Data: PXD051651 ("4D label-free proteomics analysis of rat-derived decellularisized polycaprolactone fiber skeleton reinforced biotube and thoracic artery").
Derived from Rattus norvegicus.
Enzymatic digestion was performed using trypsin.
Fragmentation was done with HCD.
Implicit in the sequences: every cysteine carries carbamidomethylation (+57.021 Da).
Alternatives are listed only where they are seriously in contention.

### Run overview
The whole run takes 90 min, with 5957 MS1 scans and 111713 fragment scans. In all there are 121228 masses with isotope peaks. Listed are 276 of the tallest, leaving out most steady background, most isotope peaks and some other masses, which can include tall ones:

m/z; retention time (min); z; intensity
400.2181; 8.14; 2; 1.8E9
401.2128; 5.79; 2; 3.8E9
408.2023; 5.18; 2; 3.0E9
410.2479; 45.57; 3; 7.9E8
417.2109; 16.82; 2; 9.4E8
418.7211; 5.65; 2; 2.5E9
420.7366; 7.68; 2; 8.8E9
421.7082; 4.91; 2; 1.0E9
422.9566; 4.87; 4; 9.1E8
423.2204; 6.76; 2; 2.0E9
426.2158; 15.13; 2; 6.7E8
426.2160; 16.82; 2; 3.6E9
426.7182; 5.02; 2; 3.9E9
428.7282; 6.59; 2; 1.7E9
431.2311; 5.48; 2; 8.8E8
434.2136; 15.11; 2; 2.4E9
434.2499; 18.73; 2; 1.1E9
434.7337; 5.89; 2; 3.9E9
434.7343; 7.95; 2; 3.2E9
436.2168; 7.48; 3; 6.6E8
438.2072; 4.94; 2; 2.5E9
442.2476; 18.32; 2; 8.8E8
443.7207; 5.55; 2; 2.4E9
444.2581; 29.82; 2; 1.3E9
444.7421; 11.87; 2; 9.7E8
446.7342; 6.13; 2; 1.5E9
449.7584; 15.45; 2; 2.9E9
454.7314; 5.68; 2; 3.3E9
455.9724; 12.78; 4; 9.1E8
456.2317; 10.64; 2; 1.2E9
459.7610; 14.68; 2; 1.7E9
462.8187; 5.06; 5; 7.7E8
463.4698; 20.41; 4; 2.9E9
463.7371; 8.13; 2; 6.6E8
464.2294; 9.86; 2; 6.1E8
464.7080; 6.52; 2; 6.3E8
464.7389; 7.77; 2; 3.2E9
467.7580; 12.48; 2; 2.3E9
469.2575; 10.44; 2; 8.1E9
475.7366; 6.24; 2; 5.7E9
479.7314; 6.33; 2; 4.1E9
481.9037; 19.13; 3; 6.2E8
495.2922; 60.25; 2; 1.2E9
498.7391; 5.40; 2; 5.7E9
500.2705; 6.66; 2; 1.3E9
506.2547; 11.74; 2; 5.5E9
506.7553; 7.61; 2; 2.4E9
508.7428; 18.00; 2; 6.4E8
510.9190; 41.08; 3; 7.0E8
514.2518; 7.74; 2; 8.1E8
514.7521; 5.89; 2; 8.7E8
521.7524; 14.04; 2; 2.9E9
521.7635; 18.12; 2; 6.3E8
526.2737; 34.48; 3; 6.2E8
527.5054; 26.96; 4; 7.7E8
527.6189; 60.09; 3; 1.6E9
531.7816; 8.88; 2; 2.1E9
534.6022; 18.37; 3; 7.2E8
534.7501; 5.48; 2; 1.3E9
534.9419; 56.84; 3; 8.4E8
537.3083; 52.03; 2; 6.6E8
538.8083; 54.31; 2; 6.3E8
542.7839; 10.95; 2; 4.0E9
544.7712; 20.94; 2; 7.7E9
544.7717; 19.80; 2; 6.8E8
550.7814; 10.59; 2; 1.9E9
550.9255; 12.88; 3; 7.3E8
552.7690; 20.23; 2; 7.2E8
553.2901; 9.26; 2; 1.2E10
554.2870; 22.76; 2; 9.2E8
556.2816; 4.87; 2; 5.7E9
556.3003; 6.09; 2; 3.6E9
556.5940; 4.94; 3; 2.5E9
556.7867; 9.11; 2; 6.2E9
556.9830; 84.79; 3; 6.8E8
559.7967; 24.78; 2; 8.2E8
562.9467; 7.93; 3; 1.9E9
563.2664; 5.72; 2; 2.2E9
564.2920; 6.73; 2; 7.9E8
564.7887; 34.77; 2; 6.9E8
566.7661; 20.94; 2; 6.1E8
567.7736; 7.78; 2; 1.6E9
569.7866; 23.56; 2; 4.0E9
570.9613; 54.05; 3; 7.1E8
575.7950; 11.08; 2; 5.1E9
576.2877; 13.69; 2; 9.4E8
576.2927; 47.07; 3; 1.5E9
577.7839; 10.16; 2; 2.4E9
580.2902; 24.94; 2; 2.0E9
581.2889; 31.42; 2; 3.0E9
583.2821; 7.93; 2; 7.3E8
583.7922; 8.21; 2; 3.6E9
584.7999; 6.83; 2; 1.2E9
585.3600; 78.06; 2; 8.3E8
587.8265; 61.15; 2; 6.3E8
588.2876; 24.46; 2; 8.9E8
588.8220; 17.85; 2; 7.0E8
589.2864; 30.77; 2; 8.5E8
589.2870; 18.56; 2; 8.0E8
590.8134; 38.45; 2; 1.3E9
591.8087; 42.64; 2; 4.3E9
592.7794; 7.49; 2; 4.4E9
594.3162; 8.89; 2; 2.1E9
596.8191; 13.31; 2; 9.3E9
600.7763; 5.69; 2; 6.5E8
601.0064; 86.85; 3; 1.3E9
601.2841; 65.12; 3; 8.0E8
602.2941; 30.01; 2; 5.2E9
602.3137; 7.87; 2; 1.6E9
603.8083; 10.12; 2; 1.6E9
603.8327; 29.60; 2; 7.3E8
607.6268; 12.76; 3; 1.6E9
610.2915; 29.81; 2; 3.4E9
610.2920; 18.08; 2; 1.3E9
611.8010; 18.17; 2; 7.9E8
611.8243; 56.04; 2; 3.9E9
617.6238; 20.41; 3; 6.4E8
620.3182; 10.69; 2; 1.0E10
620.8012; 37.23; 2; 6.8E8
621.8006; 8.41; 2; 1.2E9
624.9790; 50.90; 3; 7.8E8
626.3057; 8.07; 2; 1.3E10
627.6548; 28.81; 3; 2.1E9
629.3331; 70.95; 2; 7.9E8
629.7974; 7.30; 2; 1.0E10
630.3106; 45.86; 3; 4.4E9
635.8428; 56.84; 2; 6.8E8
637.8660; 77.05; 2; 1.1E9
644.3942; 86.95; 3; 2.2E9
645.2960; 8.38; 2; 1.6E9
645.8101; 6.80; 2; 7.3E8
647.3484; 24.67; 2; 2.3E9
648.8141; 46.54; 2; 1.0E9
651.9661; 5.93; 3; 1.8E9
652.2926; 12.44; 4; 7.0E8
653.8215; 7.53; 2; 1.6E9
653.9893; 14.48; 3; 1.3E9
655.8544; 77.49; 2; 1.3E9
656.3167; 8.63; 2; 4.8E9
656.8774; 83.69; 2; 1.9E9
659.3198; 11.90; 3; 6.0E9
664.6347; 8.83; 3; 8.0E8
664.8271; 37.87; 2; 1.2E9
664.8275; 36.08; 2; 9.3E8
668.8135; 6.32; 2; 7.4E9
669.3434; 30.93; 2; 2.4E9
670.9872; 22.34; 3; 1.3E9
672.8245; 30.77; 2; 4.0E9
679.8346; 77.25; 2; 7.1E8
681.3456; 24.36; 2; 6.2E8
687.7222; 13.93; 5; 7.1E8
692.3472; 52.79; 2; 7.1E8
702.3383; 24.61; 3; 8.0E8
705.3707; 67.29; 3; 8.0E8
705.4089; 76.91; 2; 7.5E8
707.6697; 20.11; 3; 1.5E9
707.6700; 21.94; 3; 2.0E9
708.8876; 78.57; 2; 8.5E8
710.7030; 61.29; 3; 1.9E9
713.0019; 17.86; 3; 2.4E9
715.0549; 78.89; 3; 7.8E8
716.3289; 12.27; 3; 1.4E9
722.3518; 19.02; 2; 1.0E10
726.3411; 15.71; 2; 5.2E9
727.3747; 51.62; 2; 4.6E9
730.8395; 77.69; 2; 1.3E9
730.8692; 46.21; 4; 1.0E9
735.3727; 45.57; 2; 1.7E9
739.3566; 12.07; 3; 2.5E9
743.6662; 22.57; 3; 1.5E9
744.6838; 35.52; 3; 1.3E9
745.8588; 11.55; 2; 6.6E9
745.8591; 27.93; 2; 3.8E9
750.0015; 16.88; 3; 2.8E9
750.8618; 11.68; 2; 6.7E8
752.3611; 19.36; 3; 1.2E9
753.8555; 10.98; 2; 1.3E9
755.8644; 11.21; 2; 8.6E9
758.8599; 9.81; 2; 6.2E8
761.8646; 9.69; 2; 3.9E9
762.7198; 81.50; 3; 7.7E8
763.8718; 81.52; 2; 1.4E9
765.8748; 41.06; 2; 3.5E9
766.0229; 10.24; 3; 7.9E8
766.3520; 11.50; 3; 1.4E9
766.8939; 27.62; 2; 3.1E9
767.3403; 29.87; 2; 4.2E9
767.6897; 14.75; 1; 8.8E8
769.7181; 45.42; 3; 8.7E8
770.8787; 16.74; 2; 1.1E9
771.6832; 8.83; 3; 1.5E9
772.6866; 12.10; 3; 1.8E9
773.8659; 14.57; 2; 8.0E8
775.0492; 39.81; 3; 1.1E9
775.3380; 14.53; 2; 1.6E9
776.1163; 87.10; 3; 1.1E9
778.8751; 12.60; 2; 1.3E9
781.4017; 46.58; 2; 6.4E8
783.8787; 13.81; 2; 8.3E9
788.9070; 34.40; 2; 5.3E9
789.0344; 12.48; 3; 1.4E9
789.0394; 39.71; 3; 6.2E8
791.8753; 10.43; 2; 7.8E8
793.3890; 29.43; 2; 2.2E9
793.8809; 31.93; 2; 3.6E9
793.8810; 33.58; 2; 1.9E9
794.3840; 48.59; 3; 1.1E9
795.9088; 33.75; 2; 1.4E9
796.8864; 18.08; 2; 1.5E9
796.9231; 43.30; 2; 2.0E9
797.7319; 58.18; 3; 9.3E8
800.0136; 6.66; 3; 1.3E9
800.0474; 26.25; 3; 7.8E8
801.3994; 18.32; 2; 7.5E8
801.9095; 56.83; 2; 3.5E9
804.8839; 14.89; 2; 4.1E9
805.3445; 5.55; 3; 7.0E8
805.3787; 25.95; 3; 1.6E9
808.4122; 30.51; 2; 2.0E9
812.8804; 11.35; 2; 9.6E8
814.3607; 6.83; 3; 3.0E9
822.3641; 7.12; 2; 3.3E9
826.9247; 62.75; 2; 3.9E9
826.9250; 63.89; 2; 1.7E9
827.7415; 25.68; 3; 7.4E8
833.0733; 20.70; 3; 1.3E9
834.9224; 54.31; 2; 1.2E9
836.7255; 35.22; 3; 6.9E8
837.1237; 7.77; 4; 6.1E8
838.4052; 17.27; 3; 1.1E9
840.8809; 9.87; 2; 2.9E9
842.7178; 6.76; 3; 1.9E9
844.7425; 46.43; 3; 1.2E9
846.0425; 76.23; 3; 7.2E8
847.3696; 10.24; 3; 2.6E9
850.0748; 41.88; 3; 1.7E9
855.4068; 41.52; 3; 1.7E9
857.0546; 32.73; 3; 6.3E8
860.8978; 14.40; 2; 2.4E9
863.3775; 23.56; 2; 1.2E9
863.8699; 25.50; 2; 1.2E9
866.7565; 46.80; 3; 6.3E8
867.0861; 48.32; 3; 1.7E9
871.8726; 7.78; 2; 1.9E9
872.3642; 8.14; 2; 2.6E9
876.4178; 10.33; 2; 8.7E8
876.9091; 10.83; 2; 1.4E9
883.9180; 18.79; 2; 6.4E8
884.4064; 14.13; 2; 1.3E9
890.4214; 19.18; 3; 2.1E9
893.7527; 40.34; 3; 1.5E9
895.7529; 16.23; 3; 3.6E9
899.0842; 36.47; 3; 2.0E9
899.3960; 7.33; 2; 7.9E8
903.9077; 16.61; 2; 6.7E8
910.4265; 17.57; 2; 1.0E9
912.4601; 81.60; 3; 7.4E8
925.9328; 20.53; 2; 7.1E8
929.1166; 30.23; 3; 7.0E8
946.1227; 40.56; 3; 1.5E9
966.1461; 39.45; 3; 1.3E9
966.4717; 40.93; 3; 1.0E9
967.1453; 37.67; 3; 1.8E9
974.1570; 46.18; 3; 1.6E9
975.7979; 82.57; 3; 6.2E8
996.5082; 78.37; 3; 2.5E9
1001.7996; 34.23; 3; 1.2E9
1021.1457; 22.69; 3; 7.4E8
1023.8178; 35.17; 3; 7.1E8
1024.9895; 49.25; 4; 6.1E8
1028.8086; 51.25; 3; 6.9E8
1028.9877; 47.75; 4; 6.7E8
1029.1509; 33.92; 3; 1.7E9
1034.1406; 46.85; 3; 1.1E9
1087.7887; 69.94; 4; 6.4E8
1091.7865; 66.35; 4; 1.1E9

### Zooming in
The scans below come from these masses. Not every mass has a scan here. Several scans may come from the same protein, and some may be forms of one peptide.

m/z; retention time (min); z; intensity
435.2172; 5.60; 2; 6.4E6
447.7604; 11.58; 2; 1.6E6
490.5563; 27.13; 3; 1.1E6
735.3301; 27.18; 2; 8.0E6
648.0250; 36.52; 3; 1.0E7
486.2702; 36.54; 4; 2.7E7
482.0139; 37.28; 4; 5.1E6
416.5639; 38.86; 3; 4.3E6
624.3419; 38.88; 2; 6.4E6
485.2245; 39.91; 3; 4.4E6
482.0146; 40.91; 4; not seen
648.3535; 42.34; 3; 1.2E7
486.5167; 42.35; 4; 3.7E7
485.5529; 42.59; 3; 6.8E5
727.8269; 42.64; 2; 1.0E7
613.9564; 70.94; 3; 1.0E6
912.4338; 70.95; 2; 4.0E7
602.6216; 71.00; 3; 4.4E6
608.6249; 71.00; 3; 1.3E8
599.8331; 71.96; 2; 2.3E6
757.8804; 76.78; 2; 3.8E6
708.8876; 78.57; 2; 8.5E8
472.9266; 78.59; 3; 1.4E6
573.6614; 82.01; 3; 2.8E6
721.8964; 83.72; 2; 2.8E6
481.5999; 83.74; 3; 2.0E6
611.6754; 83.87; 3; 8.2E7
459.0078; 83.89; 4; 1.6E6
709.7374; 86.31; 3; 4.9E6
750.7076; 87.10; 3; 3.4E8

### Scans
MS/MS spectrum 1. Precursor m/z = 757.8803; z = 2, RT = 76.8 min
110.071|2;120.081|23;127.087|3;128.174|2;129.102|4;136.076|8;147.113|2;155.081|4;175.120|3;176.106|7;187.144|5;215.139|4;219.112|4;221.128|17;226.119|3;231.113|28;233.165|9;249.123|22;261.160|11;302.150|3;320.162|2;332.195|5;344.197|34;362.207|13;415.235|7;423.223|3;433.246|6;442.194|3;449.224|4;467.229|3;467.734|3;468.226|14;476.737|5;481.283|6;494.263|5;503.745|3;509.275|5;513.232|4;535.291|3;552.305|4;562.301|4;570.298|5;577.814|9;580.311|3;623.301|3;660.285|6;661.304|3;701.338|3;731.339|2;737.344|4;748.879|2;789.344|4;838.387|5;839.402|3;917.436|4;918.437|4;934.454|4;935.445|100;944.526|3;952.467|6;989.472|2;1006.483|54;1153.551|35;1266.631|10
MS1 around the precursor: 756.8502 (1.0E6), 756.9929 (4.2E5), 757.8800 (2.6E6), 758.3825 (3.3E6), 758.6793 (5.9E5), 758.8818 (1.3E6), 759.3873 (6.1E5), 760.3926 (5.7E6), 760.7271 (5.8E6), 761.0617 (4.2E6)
Top candidate: FTLFAPTNEAFEK
Confidence: 0.99
Protein: Periostin (Postn, A0A8I6AHK0)
Peaks accounted for: y8 (935.445), y9 (1006.483), y10 (1153.551), b3-H2O (344.197), b2-H2O (231.113), F immonium (120.081), b2 (249.123), a2 (221.128), y8++ (468.226), b3 (362.207), LF internal (261.160), y11 (1266.631), LF-CO internal (233.165), a4 (481.283), TLFA internal (433.246), y4 (494.263), LFA internal (332.195), TL-CO internal (187.144), y7 (838.387), b4 (509.275), y6 (737.344), y8-H2O 13C (918.437), TL internal (215.139), PTNEA internal (513.232), y8-H2O (917.436), FA internal (219.112), y1-H2O (129.102), b5-H2O (562.301), y3 (423.223), y5 (623.301), b5 (580.311), y9++ (503.745), PTNE internal (442.194), y1 (147.113), precursor-H2O++ (748.879)

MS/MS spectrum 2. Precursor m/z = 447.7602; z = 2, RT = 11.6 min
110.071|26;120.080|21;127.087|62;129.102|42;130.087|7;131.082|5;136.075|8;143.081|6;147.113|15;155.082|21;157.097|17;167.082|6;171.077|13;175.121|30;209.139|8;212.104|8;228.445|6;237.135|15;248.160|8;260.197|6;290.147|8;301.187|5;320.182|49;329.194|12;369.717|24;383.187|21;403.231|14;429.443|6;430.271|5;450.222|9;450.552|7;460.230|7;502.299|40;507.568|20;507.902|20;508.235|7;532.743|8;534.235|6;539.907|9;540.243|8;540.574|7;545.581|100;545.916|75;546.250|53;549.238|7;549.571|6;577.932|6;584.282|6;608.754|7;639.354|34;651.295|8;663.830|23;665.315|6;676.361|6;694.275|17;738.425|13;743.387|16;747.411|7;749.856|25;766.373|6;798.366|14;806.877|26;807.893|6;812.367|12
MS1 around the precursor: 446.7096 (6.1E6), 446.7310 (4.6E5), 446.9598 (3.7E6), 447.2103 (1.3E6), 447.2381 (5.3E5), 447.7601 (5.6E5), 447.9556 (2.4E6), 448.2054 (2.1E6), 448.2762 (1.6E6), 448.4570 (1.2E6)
Top candidate: GVVHVIDR
Confidence: 0.99
Protein: Periostin (Postn, A0A8I6AHK0)
Peaks accounted for: y5++ (320.182), a2 (129.102), y4 (502.299), y5 (639.354), y1 (175.121), H immonium (110.071), y6++ (369.717), b2 (157.097), y3 (403.231), y6 (738.425), y2 (290.147)

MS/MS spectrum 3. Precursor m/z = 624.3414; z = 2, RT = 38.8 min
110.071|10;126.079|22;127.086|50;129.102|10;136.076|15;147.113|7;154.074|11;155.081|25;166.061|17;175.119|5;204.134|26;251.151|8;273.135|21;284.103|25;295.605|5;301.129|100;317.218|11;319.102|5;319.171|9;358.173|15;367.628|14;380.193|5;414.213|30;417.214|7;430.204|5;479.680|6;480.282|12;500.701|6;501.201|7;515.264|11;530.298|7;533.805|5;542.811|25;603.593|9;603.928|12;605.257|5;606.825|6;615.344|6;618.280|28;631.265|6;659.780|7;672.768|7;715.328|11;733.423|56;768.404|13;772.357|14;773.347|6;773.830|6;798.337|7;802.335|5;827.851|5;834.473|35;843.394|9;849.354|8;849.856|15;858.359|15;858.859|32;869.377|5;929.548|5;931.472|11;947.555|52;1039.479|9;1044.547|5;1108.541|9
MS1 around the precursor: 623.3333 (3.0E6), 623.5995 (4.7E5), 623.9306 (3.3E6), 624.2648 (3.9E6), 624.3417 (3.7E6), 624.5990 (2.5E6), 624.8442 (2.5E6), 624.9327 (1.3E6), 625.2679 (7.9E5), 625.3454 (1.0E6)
Top candidate: YHLTPGVYIGK
Confidence: 0.99
Protein: Periostin (Postn, A0A8I6AHK0)
Peaks accounted for: b2 (301.129), y7 (733.423), y9 (947.555), PG-CO internal (127.086), y8 (834.473), b3 (414.213), y2 (204.134), y10++ (542.811), PG internal (155.081), a2 (273.135), Y immonium (136.076), b7 (768.404), y4 (480.282), y3 (317.218), b4 (515.264), b8 (931.472), y1-H2O (129.102), H immonium (110.071), HL internal (251.151), PGVYI internal (530.298), PGVY internal (417.214), y1 (147.113), y10-H2O++ (533.805), y9-H2O (929.548), b9 (1044.547)

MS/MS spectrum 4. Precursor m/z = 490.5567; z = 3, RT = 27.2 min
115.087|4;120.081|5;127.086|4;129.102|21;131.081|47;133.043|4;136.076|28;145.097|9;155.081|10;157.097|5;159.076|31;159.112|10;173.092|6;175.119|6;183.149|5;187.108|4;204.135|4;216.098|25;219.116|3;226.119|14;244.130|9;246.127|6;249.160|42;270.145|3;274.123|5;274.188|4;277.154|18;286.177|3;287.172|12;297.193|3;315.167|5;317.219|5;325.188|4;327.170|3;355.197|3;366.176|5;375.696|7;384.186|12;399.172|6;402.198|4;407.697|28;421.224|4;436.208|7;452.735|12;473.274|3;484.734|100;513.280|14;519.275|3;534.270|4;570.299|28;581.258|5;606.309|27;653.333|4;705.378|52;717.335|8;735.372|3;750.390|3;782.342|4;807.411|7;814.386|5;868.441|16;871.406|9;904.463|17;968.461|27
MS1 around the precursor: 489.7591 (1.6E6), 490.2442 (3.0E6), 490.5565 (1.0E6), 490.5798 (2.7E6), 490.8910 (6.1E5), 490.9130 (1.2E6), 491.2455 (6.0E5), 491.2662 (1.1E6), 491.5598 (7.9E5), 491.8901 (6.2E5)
Top candidate: TAICIENSCM(ox)VR
Confidence: 0.90
Protein: Periostin (Postn, A0A8I6AHK0)
Peaks accounted for: b2-H2O (155.081), b8-H2O (871.406), a2 (145.097), b2 (173.092), y1 (175.119), y4 (581.258), C(cam) immonium (133.043), y3 (421.224), y2 (274.188), b3 (286.177)
Probably co-isolated: LYVSSDLGK [z=2] - y2 (204.135), b2 (277.154), y3 (317.219), y5 (519.275), y6 (606.309), y7 (705.378), y8 (868.441)

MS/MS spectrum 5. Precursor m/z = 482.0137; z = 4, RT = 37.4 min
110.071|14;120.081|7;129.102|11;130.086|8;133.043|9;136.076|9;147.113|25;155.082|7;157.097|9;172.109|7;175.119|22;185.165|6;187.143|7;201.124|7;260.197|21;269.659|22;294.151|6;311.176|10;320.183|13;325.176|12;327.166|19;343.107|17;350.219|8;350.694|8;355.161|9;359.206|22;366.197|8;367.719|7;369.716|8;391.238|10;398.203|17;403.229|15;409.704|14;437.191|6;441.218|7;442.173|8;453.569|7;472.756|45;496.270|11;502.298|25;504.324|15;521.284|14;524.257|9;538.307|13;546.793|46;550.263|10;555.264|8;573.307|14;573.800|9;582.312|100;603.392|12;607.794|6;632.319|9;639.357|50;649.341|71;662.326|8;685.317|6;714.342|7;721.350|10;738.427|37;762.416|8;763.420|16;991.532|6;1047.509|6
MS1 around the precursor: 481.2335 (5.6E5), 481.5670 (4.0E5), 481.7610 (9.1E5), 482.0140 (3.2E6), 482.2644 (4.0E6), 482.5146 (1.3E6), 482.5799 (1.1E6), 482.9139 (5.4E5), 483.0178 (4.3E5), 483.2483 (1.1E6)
Compared with scan 2, this peptide measures about 1030.52 Da heavier. The peaks in common include scan 2's y1, y3, y4, y5, y5++, y6 and y6++.
Top candidate: VIHGNQIATN(-nh3)GVVHVIDR
Confidence: 0.70
Not ruled out: something unlisted (prob. 0.30)
Protein: Periostin (Postn, A0A8I6AHK0), if the peptide is right
Peaks accounted for: y11++ (582.312), b6 (649.341), y5 (639.357), y10++ (546.793), y6 (738.427), y4 (502.298), y1 (175.119), y3 (403.229), y11-H2O++ (573.307), H immonium (110.071), b5 (521.284), y5++ (320.183), b6++ (325.176), GV-CO internal (129.102), y9++ (496.270), y5-H2O++ (311.176), y11-NH3++ (573.800), b6-NH3 (632.319), GV internal (157.097), TN(-nh3)GV internal (355.161), b3 (350.219), y6++ (369.716), y9 (991.532), HGNQ internal (437.191), a2 (185.165)

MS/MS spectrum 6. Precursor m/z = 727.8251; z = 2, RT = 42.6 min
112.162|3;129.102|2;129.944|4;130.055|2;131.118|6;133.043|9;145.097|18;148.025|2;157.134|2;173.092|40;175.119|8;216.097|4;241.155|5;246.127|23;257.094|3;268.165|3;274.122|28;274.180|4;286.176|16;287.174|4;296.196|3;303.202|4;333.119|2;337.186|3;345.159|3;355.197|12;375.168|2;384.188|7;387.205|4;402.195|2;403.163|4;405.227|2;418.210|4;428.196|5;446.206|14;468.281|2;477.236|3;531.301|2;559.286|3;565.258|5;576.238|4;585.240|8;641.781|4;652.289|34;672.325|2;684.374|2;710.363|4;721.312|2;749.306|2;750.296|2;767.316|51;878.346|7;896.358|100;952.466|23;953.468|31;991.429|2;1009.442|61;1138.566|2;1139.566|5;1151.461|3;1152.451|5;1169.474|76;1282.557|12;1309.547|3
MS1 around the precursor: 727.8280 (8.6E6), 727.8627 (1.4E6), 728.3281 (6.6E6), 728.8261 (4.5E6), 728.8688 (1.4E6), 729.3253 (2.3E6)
Against scan 4, the neutral mass is about 15.01 Da lighter. The peaks in common include scan 4's b2, b3 and y1.
Top candidate: TAICIEN(deam)SCMVR
Confidence: 0.99
Protein: Periostin (Postn, A0A8I6AHK0)
Peaks accounted for: y7 (896.358), y9 (1169.474), y8 (1009.442), y6 (767.316), b2 (173.092), y5 (652.289), IC internal (274.122), IC-CO internal (246.127), a2 (145.097), b3 (286.176), b4 (446.206), y10 (1282.557), C(cam) immonium (133.043), y9++ (585.240), y1 (175.119), y7-H2O (878.346), y9-NH3 (1152.451), b4-H2O (428.196), y4 (565.258), y10++ (641.781), ICI internal (387.205), y9-H2O++ (576.238), CIE internal (403.163), a4 (418.210), AIC internal (345.159), b3-H2O (268.165), b5 (559.286), y9-H2O (1151.461), y3 (405.227), y6-NH3 (750.296), y6-H2O (749.306), y8-H2O (991.429)

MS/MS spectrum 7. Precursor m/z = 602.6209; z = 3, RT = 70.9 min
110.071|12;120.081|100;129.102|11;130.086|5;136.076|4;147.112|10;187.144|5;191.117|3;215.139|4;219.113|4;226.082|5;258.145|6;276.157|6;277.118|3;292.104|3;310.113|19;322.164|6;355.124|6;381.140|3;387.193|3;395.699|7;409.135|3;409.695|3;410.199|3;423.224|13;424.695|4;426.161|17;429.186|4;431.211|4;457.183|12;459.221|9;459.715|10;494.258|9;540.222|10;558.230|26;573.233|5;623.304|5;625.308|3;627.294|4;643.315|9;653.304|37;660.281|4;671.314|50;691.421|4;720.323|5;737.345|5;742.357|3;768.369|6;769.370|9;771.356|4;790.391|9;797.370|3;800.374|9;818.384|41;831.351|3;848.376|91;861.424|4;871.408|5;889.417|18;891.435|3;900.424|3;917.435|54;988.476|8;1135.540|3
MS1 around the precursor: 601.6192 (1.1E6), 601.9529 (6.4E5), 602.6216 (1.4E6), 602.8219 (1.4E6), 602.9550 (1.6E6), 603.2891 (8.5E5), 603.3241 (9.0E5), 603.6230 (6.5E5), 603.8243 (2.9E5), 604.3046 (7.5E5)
Relative to scan 1, this peptide measures about 291.09 Da heavier. Shared peaks include that scan's y1, y3, y4, y5 and y6.
Top candidate: DGHFTLFAPT(-h2o)NEAFEK
Confidence: 0.90
Protein: Periostin (Postn, A0A8I6AHK0)
Peaks accounted for: F immonium (120.081), y8 (917.435), b6 (671.314), b7 (818.384), b6-H2O (653.304), b5 (558.230), b3 (310.113), b8 (889.417), y3 (423.224), H immonium (110.071), b4 (457.183), y1-H2O (129.102), y1 (147.112), b5-H2O (540.222), y4 (494.258), y8++ (459.221), b7-H2O (800.374), a6 (643.315), a7 (790.391), y9 (988.476), y2 (276.157), y2-H2O (258.145), b8-H2O (871.408), y5 (623.304), y1-NH3 (130.086), y6 (737.345), TL-CO internal (187.144), y6-NH3 (720.323), TL internal (215.139), a8 (861.424), a4 (429.186), FA internal (219.113), b3-H2O (292.104), FA-CO internal (191.117), y10 (1135.540), FE internal (277.118), b7++ (409.695)

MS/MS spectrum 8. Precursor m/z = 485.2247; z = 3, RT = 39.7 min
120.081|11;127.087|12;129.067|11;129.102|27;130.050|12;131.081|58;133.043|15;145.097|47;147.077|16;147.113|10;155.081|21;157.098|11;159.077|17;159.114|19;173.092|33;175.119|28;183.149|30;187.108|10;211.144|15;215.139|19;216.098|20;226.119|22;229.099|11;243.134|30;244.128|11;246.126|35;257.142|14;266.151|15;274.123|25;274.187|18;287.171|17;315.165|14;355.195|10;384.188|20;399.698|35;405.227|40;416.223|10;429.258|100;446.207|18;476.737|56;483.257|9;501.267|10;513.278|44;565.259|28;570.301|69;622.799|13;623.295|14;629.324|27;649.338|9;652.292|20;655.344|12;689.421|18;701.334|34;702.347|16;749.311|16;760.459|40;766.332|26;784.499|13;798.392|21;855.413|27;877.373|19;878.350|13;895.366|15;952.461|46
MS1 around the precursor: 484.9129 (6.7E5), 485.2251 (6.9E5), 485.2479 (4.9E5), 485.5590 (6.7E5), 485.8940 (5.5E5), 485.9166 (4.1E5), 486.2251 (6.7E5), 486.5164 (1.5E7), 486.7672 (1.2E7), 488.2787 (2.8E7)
Against scan 6, the neutral mass is about 0.98 Da lighter. Shared peaks include that scan's b2, b4, y1, y3, y4 and y5. Shifted by that mass: that scan's y6 to 766.332.
Top candidate: TAICIENSCMVR
Confidence: 0.99
Protein: Periostin (Postn, A0A8I6AHK0)
Peaks accounted for: a2 (145.097), y3 (405.227), b2 (173.092), y1 (175.119), y4 (565.259), y6 (766.332), b2-H2O (155.081), y5 (652.292), y7-H2O (877.373), b4 (446.207), y2 (274.187), y6-NH3 (749.311), C(cam) immonium (133.043), y7-NH3 (878.350)

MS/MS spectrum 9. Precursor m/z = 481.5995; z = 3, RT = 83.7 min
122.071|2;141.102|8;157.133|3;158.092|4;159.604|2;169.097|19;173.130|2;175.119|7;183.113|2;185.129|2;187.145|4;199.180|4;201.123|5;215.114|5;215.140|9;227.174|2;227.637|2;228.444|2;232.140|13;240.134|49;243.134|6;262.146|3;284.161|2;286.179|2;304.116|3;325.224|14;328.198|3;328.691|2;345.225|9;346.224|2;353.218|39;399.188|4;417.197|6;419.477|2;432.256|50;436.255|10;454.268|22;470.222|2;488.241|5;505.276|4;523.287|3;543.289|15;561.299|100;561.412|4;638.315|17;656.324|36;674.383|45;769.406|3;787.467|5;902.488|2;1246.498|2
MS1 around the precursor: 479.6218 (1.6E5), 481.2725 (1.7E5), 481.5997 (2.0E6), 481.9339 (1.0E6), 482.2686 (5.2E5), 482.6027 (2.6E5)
Top candidate: (+26)-AAAITSDLLESLGR
Confidence: 0.90
Protein: Periostin (Postn, A0A8I6AHK0)
Peaks accounted for: y5 (561.299), y4 (432.256), b3 (240.134), y6 (674.383), b4 (353.218), b7 (656.324), b5 (454.268), b2 (169.097), b7-H2O (638.315), y5-H2O (543.289), a4 (325.224), y2 (232.140), b5-H2O (436.255), IT internal (215.140), y3 (345.225), a2 (141.102), y1 (175.119), ITSD internal (417.197), LE internal (243.134), y2-NH3 (215.114), y7 (787.467), SL internal (201.123), LL-CO internal (199.180), y1-NH3 (158.092), IT-CO internal (187.145), b8 (769.406), b6-H2O (523.287), y3-NH3 (328.198), TSD internal (304.116), AI-CO internal (157.133), y6-H2O++ (328.691), SL-CO internal (173.130), AI internal (185.129), y8 (902.488), LL internal (227.174), SL-H2O internal (183.113)

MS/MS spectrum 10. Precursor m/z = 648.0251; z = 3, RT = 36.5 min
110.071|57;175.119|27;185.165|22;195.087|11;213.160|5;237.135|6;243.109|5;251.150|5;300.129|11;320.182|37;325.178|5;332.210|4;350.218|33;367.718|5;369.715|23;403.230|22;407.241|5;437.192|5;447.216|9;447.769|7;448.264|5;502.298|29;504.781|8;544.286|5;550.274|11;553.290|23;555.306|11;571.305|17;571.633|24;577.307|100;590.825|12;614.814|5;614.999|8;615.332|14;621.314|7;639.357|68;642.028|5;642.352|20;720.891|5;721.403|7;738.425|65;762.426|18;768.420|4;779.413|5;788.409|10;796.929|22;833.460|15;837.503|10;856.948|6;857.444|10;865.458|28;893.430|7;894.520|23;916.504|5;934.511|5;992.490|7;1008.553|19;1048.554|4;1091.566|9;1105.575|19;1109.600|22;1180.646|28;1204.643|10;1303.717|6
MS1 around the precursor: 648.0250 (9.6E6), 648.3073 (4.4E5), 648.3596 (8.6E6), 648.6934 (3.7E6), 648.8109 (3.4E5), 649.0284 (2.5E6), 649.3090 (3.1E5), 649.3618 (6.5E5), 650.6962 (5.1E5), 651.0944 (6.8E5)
Against scan 2, this peptide measures about 1047.55 Da heavier. Recurring here: that scan's y1, y3, y4, y5, y5++, y6 and y6++. Moved by the same mass: scan 2's b2 to 1204.643 (b12 here).
Top candidate: VIHGNQIATNGVVHVIDR
Confidence: 0.99
Protein: Periostin (Postn, A0A8I6AHK0)
Peaks accounted for: y16+++ (577.307), y5 (639.357), y6 (738.425), H immonium (110.071), y5++ (320.182), b3 (350.218), y4 (502.298), y16++ (865.458), y11 (1180.646), y1 (175.119), y8 (894.520), y6++ (369.715), b11++ (553.290), y15++ (796.929), y3 (403.230), a2 (185.165), y10 (1109.600), precursor-NH3+++ (642.352), y9 (1008.553), b11 (1105.575), b7 (762.426), b8 (833.460), y17+++ 13C (615.332), y11++ (590.825), HG internal (195.087), y10++ (555.306), GNQ internal (300.129), y16-NH3++ 13C (857.444), b12 (1204.643), y7 (837.503), y15-NH3++ (788.409), y17+++ (614.999), y9++ (504.781), y6-NH3 (721.403), b13 (1303.717), y16-NH3++ (856.948), VH internal (237.135), precursor-H2O+++ (642.028), b11-H2O++ (544.286), b2 (213.160), b6++ (325.178), b14++ (720.891), b4 (407.241), HGNQ internal (437.192), IH internal (251.150), b9 (934.511), b9-H2O (916.504), NQ internal (243.109), y14++ (768.420), b10 (1048.554), b3-H2O (332.210)

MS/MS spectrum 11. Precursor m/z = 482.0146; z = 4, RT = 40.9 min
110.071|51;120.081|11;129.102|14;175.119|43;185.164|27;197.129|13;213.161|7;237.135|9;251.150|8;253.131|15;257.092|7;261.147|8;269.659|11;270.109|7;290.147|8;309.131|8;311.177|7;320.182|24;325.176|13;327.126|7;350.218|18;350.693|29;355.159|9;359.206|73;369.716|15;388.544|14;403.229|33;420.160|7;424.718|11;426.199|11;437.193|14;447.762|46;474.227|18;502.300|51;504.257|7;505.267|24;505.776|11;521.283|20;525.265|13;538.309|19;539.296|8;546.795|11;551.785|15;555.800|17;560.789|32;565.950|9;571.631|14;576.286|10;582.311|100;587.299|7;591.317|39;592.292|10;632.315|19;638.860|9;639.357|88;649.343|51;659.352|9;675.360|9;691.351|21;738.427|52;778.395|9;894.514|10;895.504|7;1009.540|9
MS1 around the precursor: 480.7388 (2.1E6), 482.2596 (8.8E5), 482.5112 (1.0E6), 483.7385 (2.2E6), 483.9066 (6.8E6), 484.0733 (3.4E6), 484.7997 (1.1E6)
Compared with scan 10, the neutral mass is about 17.02 Da lighter. The peaks in common include that scan's y1, y3, y4, y5, y5++, y6, y6++ and y8. Shifted by that mass, divided by the ion's charge: that scan's y10++ to 546.795, y11++ to 582.311, y16+++ to 571.631.
Top candidate: VIHGNQIATN(-nh3)GVVHVIDR
Confidence: 0.75
Not ruled out: something unlisted (prob. 0.25)
Protein: Periostin (Postn, A0A8I6AHK0), if the peptide is right
Peaks accounted for: y11++ (582.311), y5 (639.357), y6 (738.427), H immonium (110.071), y4 (502.300), b6 (649.343), y8++ (447.762), y1 (175.119), y3 (403.229), a2 (185.164), y5++ (320.182), b5 (521.283), b6-NH3 (632.315), b3 (350.218), y6++ (369.716), y16+++ (571.631), HGNQ internal (437.193), y11+++ (388.544), b6++ (325.176), y10++ (546.795), y8 (894.514), TN(-nh3)GV internal (355.159), y12++ (638.860), VH internal (237.135), IH internal (251.150), y2 (290.147), b5++ (261.147), HGN internal (309.131), b5-NH3 (504.257), b2 (213.161), y5-H2O++ (311.177), ATN(-nh3) internal (270.109)

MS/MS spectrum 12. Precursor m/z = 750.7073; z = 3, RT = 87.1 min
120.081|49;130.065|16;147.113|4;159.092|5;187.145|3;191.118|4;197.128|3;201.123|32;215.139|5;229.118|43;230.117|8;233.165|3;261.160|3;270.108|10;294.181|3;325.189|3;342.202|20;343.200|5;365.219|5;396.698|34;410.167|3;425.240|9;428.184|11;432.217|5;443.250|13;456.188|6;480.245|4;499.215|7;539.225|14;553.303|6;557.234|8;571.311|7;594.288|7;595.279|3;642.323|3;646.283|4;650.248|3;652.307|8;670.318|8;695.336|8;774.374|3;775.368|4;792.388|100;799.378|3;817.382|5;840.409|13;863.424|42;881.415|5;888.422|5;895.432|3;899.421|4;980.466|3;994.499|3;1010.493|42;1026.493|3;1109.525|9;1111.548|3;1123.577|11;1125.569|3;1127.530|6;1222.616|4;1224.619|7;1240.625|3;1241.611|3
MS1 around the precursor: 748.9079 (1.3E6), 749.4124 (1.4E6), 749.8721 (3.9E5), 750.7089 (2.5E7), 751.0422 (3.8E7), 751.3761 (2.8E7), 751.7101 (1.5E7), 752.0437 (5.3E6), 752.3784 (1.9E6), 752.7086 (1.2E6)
Top candidate: DLLTQPGDWTLFAPTNDAFK
Confidence: 0.99
Protein: Periostin (Postn, A0A8I6AHK0)
Peaks accounted for: y7 (792.388), F immonium (120.081), b2 (229.118), y9 (1010.493), y8 (863.424), y7++ (396.698), a2 (201.123), b3 (342.202), b8 (840.409), b4 (443.250), y10 (1123.577), PGD internal (270.108), b4-H2O (425.240), b10-H2O (1109.525), y6 (695.336), PGDWTL internal (670.318), PGDWT internal (557.234), y11 (1224.619), PTNDA internal (499.215), y5 (594.288), b5 (571.311), b5-H2O (553.303), b10 (1127.530), PGDW internal (456.188), LT internal (215.139), y8++ (432.217), LTQ internal (343.200), W immonium (159.092), y3 (365.219), PTNDAF internal (646.283), y1 (147.113), y4 (480.245), b11-H2O (1222.616), y7-NH3 (775.368), y7-H2O (774.374), LF internal (261.160), b11 (1240.625), LF-CO internal (233.165), y16-H2O++ (895.432), y2 (294.181), LT-H2O internal (197.128), LT-CO internal (187.145), b9 (1026.493), LTQ-H2O internal (325.189)

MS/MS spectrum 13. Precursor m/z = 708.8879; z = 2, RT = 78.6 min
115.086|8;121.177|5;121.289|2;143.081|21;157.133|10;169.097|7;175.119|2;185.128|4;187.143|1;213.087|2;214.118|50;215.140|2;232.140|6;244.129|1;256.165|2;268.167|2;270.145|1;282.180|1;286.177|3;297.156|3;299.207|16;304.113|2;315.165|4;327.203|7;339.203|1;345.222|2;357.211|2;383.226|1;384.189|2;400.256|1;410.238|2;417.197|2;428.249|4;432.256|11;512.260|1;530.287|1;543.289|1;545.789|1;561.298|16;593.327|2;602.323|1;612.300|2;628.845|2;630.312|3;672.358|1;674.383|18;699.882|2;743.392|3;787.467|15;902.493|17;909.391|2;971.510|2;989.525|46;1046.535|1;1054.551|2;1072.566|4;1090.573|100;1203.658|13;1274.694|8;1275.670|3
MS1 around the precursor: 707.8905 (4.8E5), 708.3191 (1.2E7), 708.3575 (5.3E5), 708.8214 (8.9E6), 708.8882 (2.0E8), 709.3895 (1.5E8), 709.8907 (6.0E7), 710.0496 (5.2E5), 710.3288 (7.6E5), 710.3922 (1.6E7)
Against scan 9, this peptide measures about 26.02 Da lighter. Recurring here: that scan's y1, y2, y3, y4, y5, y6, y7 and y8. Shifted by that mass: scan 9's b2 to 143.081, b3 to 214.118, b4 to 327.203, b5 to 428.249, b7 to 630.312.
Top candidate: AAAITSDLLESLGR
Confidence: 0.99
Protein: Periostin (Postn, A0A8I6AHK0)
Peaks accounted for: y10 (1090.573), b3 (214.118), y9 (989.525), b2 (143.081), y6 (674.383), y8 (902.493), y5 (561.298), a4 (299.207), y7 (787.467), y11 (1203.658), y4 (432.256), AI-CO internal (157.133), a2 (115.086), y12 (1274.694), b4 (327.203), y2 (232.140), b5 (428.249), AI internal (185.128), b7 (630.312), AIT internal (286.177), b8 (743.392), b5-H2O (410.238), IT internal (215.140), y3 (345.222), y12-H2O++ (628.845), ITSD internal (417.197), AAI internal (256.165), y1 (175.119), y9-H2O (971.510), AAIT internal (357.211), TSD internal (304.113), b7-H2O (612.300), precursor-H2O++ (699.882), AIT-H2O internal (268.167), y11-H2O++ (593.327), IT-CO internal (187.143), y10++ (545.789), y5-H2O (543.289), a5 (400.256)

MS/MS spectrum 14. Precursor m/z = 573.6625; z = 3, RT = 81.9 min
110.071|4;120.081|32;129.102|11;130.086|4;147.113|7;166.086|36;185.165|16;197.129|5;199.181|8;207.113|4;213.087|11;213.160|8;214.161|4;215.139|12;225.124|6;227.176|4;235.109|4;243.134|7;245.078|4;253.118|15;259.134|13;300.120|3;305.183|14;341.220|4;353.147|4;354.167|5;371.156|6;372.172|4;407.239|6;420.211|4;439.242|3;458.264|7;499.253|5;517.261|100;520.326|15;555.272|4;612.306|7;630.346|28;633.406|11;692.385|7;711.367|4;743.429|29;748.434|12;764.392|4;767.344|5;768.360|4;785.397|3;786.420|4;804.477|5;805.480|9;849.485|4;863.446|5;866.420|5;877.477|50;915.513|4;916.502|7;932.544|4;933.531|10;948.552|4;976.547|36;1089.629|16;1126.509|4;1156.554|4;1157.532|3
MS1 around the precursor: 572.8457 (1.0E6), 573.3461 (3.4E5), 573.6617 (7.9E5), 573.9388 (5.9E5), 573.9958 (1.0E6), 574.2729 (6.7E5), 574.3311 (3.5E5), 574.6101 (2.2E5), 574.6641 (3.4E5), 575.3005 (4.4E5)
Top candidate: GVIHLIDEVLIPDSAK
Confidence: 0.99
Protein: Periostin (Postn, A0A8I6AHK0)
Peaks accounted for: y5 (517.261), b8 (877.477), b9 (976.547), y7 (743.429), y6 (630.346), b10 (1089.629), VI-CO internal (185.165), b5 (520.326), y3 (305.183), y5++ (259.134), b7 (748.434), b6 (633.406), PD internal (213.087), a2 (129.102), VI internal (213.160), LI-CO internal (199.181), y1 (147.113), PDSA internal (371.156), b4 (407.239), y5-H2O (499.253), y1-NH3 (130.086), a8 (849.485), a9 (948.552), y4 (420.211), DE internal (245.078), LI internal (227.176), H immonium (110.071), PDS internal (300.120), b8++ (439.242)

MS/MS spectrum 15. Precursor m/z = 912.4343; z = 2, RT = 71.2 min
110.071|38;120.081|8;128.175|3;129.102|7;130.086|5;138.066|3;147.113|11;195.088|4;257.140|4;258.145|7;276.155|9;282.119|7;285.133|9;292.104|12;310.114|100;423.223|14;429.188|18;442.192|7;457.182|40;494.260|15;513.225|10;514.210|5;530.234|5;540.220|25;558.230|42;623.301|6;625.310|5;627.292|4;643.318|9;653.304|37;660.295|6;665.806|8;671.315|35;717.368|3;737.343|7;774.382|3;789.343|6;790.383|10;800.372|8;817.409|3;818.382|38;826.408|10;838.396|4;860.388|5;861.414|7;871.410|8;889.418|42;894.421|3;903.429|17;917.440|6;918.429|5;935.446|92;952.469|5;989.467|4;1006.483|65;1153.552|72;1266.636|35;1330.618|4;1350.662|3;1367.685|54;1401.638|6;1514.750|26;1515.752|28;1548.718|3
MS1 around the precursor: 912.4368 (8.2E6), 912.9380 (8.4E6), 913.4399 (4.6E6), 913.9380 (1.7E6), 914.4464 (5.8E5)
Relative to scan 7, this peptide measures about 18.01 Da heavier. Shared peaks include that scan's b7, b8, y1, y2, y3, y4, y5 and y6. Moved by the same mass: scan 7's y8 to 935.446, y9 to 1006.483, y10 to 1153.552.
Top candidate: DGHFTLFAPTNEAFEK
Confidence: 0.99
Protein: Periostin (Postn, A0A8I6AHK0)
Peaks accounted for: b3 (310.114), y8 (935.446), y10 (1153.552), y9 (1006.483), y12 (1367.685), b8 (889.418), b5 (558.230), b4 (457.182), H immonium (110.071), b7 (818.382), b6-H2O (653.304), b6 (671.315), y11 (1266.636), y13 13C (1515.752), y13 (1514.750), b5-H2O (540.220), a4 (429.188), precursor-H2O++ (903.429), y4 (494.260), y3 (423.223), b3-H2O (292.104), y1 (147.113), y14++ (826.408), a7 (790.383), a6 (643.318), y2 (276.155), HF internal (285.133), b7-H2O (800.372), b8-H2O (871.410), b12++ (665.806), F immonium (120.081), a3 (282.119), y2-H2O (258.145), PTNE internal (442.192), y6 (737.343), y1-H2O (129.102), PTNEAF internal (660.295), y5 (623.301), b13 (1401.638), y8-H2O (917.440), y11-NH3++ (625.310), y1-NH3 (130.086), a5 (530.234), y7 (838.396), HF-CO internal (257.140), GH internal (195.088), y12-NH3 (1350.662), y14-H2O++ (817.409), b14 (1548.718)

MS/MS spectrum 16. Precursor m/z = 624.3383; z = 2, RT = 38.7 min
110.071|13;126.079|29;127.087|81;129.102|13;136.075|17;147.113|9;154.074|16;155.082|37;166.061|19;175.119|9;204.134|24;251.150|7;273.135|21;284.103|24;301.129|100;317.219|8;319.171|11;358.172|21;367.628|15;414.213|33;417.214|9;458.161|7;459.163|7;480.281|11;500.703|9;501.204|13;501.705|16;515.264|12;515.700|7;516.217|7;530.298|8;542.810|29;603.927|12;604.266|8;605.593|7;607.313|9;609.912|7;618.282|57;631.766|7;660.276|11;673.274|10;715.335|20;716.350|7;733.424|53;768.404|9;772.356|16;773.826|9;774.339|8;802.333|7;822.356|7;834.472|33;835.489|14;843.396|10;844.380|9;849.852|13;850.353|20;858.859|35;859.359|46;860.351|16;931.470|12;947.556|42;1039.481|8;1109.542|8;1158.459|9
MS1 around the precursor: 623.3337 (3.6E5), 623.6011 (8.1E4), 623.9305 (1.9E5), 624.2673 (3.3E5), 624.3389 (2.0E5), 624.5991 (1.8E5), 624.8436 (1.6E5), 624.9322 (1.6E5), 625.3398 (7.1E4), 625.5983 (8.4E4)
The same precursor as scan 3 and at about the same time. Shared peaks include scan 3's y1, y2, y3, y4, y7, y8, y9 and y10++.
Top candidate: YHLTPGVYIGK
Confidence: 0.90
Protein: Periostin (Postn, A0A8I6AHK0)
Peaks accounted for: b2 (301.129), y7 (733.424), y9 (947.556), y8 (834.472), b3 (414.213), y10++ (542.810), y2 (204.134), a2 (273.135), Y immonium (136.075), y1-H2O (129.102), H immonium (110.071), b4 (515.264), b8 (931.470), y4 (480.281), PGVY internal (417.214), b7 (768.404), y1 (147.113), y3 (317.219), PGVYI internal (530.298)

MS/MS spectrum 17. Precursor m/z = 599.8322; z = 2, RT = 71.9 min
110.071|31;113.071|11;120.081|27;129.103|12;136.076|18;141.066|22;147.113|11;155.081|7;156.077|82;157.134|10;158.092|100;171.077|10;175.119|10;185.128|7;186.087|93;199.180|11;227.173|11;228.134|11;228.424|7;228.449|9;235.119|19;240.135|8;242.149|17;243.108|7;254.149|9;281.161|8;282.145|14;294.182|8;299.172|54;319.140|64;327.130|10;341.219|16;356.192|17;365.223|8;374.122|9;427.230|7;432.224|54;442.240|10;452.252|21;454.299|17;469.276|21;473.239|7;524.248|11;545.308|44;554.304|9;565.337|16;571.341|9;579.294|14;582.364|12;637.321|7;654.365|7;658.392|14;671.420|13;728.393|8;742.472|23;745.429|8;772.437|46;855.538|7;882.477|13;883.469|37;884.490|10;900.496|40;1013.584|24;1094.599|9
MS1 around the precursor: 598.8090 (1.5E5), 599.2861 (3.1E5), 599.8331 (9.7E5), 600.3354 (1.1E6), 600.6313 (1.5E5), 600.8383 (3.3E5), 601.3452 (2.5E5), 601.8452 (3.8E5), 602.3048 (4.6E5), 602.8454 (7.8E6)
Top candidate: NALQNIILYH
Confidence: 0.99
Protein: Periostin (Postn, A0A8I6AHK0)
Peaks accounted for: a2 (158.092), b2 (186.087), y1 (156.077), y2 (319.140), b3 (299.172), y3 (432.224), y6 (772.437), y4 (545.308), y7 (900.496), y7-NH3 (883.469), H immonium (110.071), y8 (1013.584), LQNI internal (469.276), Y immonium (136.076), NIIL internal (454.299), LQ internal (242.149), LQN internal (356.192), NII internal (341.219), b3-NH3 (282.145), y5 (658.392), b5-NH3 (524.248), NI internal (228.134), AL-CO internal (157.134), y7-NH3++ (442.240), b3-H2O (281.161), AL internal (185.128), b4 (427.230), QN internal (243.108)

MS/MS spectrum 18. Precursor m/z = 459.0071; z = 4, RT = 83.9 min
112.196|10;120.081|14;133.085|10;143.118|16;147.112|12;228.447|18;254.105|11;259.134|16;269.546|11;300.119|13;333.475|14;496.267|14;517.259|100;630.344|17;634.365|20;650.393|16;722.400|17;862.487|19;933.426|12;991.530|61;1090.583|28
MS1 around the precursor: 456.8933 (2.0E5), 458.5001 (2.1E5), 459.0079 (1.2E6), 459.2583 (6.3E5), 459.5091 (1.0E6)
Compared with scan 14, the neutral mass is about 114.03 Da heavier. Shared peaks include scan 14's y1, y5, y5++ and y6. Moved by the same mass, divided by the ion's charge: scan 14's b5 to 634.365 (b6 here), b7 to 862.487 (b8 here), b8 to 991.530 (b9 here), b8++ to 496.267 (b9++ here), b9 to 1090.583 (b10 here).
Top candidate: NGVIHLIDEVLIPDSAK
Confidence: 0.90
Protein: Periostin (Postn, A0A8I6AHK0)
Peaks accounted for: y5 (517.259), b9 (991.530), b10 (1090.583), b6 (634.365), b8 (862.487), y6 (630.344), y5++ (259.134), b9++ (496.267), PDS internal (300.119), y1 (147.112)

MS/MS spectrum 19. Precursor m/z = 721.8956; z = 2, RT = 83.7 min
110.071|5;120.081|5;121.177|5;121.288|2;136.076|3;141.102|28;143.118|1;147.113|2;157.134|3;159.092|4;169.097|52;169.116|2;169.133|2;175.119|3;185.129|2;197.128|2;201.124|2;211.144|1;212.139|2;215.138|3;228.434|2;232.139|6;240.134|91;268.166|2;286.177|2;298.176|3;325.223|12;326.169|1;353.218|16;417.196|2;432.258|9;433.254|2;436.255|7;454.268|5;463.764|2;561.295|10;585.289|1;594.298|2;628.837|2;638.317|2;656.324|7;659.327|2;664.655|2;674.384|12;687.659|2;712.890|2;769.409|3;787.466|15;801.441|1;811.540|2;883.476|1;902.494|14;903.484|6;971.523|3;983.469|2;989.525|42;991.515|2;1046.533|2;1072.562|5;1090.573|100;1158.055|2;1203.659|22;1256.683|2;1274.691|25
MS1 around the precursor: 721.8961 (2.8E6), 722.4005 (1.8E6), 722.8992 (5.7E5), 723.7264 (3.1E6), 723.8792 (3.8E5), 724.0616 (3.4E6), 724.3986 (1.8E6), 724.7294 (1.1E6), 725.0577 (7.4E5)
Same neutral mass as scan 9, in a different charge state and at about the same time. Recurring here: that scan's b8, y1, y2, y4, y5, y6, y7 and y8.
Top candidate: (+26)-AAAITSDLLESLGR
Confidence: 0.85
Not ruled out: something unlisted (prob. 0.15)
Protein: Periostin (Postn, A0A8I6AHK0)
Peaks accounted for: y10 (1090.573), b3 (240.134), b2 (169.097), y9 (989.525), a2 (141.102), y12 (1274.691), y11 (1203.659), b4 (353.218), y7 (787.466), y8 (902.494), a4 (325.223), y6 (674.384), y5 (561.295), y4 (432.258), b5-H2O (436.255), b7 (656.324), y2 (232.139), b5 (454.268), y10-H2O (1072.562), y1 (175.119), AI-CO internal (157.134), IT internal (215.138), b8 (769.409), y9-H2O (971.523), b7-H2O (638.317), y12-H2O (1256.683), ITSD internal (417.196), AIT internal (286.177), precursor-H2O++ (712.890), IT-H2O internal (197.128), AIT-H2O internal (268.166), AI internal (185.129), SL internal (201.124), a3 (212.139)

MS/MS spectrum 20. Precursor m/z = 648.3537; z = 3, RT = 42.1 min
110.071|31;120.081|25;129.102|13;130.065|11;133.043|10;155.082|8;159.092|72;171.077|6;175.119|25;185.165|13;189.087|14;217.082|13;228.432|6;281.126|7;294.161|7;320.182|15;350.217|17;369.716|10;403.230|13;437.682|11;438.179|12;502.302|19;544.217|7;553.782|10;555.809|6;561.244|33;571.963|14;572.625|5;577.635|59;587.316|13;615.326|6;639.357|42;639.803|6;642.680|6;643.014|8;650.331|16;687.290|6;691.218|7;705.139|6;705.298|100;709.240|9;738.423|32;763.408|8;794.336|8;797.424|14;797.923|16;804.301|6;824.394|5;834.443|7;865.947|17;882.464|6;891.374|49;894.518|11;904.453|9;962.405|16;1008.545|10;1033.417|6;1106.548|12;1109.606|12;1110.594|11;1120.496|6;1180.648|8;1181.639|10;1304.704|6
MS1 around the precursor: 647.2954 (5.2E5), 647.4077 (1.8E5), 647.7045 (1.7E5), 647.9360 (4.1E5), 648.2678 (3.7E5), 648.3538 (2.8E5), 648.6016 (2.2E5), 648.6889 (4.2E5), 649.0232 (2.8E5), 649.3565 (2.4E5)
Compared with scan 10, this peptide measures about 0.99 Da heavier. Recurring here: scan 10's y5, y5++, y6, y6++, y8, y9, y10 and y11. Moved by the same mass, divided by the ion's charge: scan 10's b7 to 763.408, b8 to 834.443, b11 to 1106.548, b11++ to 553.782, b13 to 1304.704.
Top candidate: VIHGN(deam)QIATNGVVHVIDR
Confidence: 0.85
Not ruled out: VIHGNQ(deam)IATNGVVHVIDR (prob. 0.10)
The fragments leave the site open.
Protein: Periostin (Postn, A0A8I6AHK0)
Peaks accounted for, taking the likeliest candidate: y16+++ (577.635), y5 (639.357), y6 (738.423), H immonium (110.071), y1 (175.119), y4 (502.302), b3 (350.217), y16++ (865.947), b6 (650.331), y15++ 13C (797.923), y5++ (320.182), y15++ (797.424), a2 (185.165), y3 (403.230), b11 (1106.548), y10 (1109.606), y8 (894.518), y6++ (369.716), y9 (1008.545), b11++ (553.782), y11 (1180.648), precursor-NH3+++ 13C (643.014), b7 (763.408), b8 (834.443), precursor-NH3+++ (642.680), y17+++ (615.326), b13 (1304.704)

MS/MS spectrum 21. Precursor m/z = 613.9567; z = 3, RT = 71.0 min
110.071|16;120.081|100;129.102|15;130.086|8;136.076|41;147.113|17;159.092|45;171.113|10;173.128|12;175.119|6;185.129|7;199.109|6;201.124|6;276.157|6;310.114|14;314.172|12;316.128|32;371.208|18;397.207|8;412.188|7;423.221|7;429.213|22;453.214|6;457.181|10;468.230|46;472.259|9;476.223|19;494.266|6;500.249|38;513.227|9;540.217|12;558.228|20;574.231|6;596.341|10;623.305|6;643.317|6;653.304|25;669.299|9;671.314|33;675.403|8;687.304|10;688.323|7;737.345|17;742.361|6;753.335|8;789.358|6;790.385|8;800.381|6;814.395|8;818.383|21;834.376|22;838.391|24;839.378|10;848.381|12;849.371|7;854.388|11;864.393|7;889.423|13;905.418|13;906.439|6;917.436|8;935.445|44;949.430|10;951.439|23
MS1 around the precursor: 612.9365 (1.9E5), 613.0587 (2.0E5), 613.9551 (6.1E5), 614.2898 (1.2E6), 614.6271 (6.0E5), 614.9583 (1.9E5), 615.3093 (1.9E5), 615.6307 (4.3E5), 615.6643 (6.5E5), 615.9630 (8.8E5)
Top candidate: not identified

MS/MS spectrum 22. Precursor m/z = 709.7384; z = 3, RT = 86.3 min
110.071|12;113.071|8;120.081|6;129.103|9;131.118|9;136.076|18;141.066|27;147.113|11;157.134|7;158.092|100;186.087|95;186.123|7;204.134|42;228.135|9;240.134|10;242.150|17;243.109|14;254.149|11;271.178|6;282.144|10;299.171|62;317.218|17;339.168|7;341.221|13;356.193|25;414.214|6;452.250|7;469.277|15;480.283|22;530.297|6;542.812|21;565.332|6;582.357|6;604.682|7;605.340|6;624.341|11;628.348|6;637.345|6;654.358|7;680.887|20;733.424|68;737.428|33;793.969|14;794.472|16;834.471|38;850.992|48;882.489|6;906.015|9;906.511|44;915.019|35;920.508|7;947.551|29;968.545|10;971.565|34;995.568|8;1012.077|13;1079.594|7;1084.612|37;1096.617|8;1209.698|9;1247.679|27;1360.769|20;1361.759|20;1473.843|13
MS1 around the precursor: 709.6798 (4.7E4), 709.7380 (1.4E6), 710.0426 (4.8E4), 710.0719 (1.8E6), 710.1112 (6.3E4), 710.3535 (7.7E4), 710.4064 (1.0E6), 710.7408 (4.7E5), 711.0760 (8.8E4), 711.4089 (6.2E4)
Compared with scan 3, the neutral mass is about 879.53 Da heavier. Recurring here: that scan's y1, y2, y3, y4, y7, y8, y9 and y10++.
Top candidate: NALQNIILYHLTPGVYIGK
Confidence: 0.99
Protein: Periostin (Postn, A0A8I6AHK0)
Peaks accounted for: a2 (158.092), b2 (186.087), y7 (733.424), b3 (299.171), y15++ (850.992), y16-NH3++ (906.511), y2 (204.134), y8 (834.471), y10 (1084.612), y16++ (915.019), y17++ (971.565), y13++ (737.428), y9 (947.551), y11 (1247.679), LQN internal (356.193), y4 (480.283), y10++ (542.812), y12++ (680.887), y12 (1360.769), Y immonium (136.076), y3 (317.218), LQ internal (242.150), y14++ 13C (794.472), LQNI internal (469.277), QN internal (243.109), y14++ (793.969), NII internal (341.221), y13 (1473.843), H immonium (110.071), PGV internal (254.149), y11++ (624.341), y1 (147.113), b3-NH3 (282.144), y16-H2O++ (906.015), NI internal (228.135), y1-H2O (129.103), b6 (654.358), y2-H2O (186.123), LYH internal (414.214), PGVYI internal (530.297), a3 (271.178)

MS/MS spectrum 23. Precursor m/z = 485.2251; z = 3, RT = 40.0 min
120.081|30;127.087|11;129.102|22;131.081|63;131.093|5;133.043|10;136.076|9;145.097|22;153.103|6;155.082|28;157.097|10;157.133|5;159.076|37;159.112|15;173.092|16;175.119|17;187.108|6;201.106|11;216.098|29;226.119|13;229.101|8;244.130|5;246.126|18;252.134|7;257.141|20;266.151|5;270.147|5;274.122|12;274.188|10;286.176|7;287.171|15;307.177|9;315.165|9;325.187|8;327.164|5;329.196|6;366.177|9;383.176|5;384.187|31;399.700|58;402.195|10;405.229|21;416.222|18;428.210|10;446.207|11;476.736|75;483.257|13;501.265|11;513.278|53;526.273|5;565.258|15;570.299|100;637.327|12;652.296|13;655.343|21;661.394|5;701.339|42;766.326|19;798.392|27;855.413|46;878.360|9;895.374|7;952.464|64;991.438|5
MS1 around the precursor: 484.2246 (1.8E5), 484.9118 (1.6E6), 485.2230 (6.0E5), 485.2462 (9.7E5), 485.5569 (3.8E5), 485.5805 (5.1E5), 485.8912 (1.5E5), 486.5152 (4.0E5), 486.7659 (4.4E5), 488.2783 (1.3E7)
Same precursor as scan 8 and at about the same time. The peaks in common include scan 8's b2, b4, y1, y2, y3, y4, y5 and y6.
Top candidate: TAICIENSCMVR
Confidence: 0.99
Protein: Periostin (Postn, A0A8I6AHK0)
Peaks accounted for: b2-H2O (155.082), a2 (145.097), y3 (405.229), y6 (766.326), y1 (175.119), b2 (173.092), y4 (565.258), y5 (652.296), b4 (446.207), y2 (274.188), C(cam) immonium (133.043), y7-NH3 (878.360), y7 (895.374), b3 (286.176), y8-NH3 (991.438)

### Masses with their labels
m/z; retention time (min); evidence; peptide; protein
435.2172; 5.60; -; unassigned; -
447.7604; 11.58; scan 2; GVVHVIDR; Postn
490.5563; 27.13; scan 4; TAICIENSCM(ox)VR; Postn
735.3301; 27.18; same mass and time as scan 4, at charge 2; TAICIENSCM(ox)VR; Postn
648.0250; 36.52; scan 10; VIHGNQIATNGVVHVIDR; Postn
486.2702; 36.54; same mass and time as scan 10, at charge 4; VIHGNQIATNGVVHVIDR; Postn
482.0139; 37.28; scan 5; VIHGNQIATN(-nh3)GVVHVIDR (uncertain); Postn, if the peptide is right
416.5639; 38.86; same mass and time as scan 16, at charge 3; YHLTPGVYIGK; Postn
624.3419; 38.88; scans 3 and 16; YHLTPGVYIGK; Postn
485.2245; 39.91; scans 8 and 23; TAICIENSCMVR; Postn
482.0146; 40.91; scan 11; VIHGNQIATN(-nh3)GVVHVIDR (uncertain); Postn, if the peptide is right
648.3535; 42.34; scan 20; VIHGN(deam)QIATNGVVHVIDR (site uncertain); Postn
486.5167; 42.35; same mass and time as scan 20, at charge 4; VIHGN(deam)QIATNGVVHVIDR (site uncertain); Postn
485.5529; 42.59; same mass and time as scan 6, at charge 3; TAICIEN(deam)SCMVR; Postn
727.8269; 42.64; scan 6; TAICIEN(deam)SCMVR; Postn
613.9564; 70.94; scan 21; unassigned; -
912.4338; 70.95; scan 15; DGHFTLFAPTNEAFEK; Postn
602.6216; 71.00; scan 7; DGHFTLFAPT(-h2o)NEAFEK; Postn
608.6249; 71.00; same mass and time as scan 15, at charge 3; DGHFTLFAPTNEAFEK; Postn
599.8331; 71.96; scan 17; NALQNIILYH; Postn
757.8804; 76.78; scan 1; FTLFAPTNEAFEK; Postn
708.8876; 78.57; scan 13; AAAITSDLLESLGR; Postn
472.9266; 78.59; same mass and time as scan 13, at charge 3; AAAITSDLLESLGR; Postn
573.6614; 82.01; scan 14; GVIHLIDEVLIPDSAK; Postn
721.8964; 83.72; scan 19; (+26)-AAAITSDLLESLGR; Postn
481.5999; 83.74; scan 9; (+26)-AAAITSDLLESLGR; Postn
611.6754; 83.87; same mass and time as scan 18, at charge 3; NGVIHLIDEVLIPDSAK; Postn
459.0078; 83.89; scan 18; NGVIHLIDEVLIPDSAK; Postn
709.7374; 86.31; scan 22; NALQNIILYHLTPGVYIGK; Postn
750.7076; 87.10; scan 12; DLLTQPGDWTLFAPTNDAFK; Postn

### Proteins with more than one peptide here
- Scans 1, 2, 3, 4, 6, 7, 8, 9, 10, 12, 13, 14, 15, 16, 17, 18, 19, 20, 22 and 23: 12 peptides of Periostin (Postn, A0A8I6AHK0). These scans cover residues 213-230, 254-283, 357-373, 466-477, 525-544 and 559-577 of its 838 residues. Scans 5 and 11 may belong here too.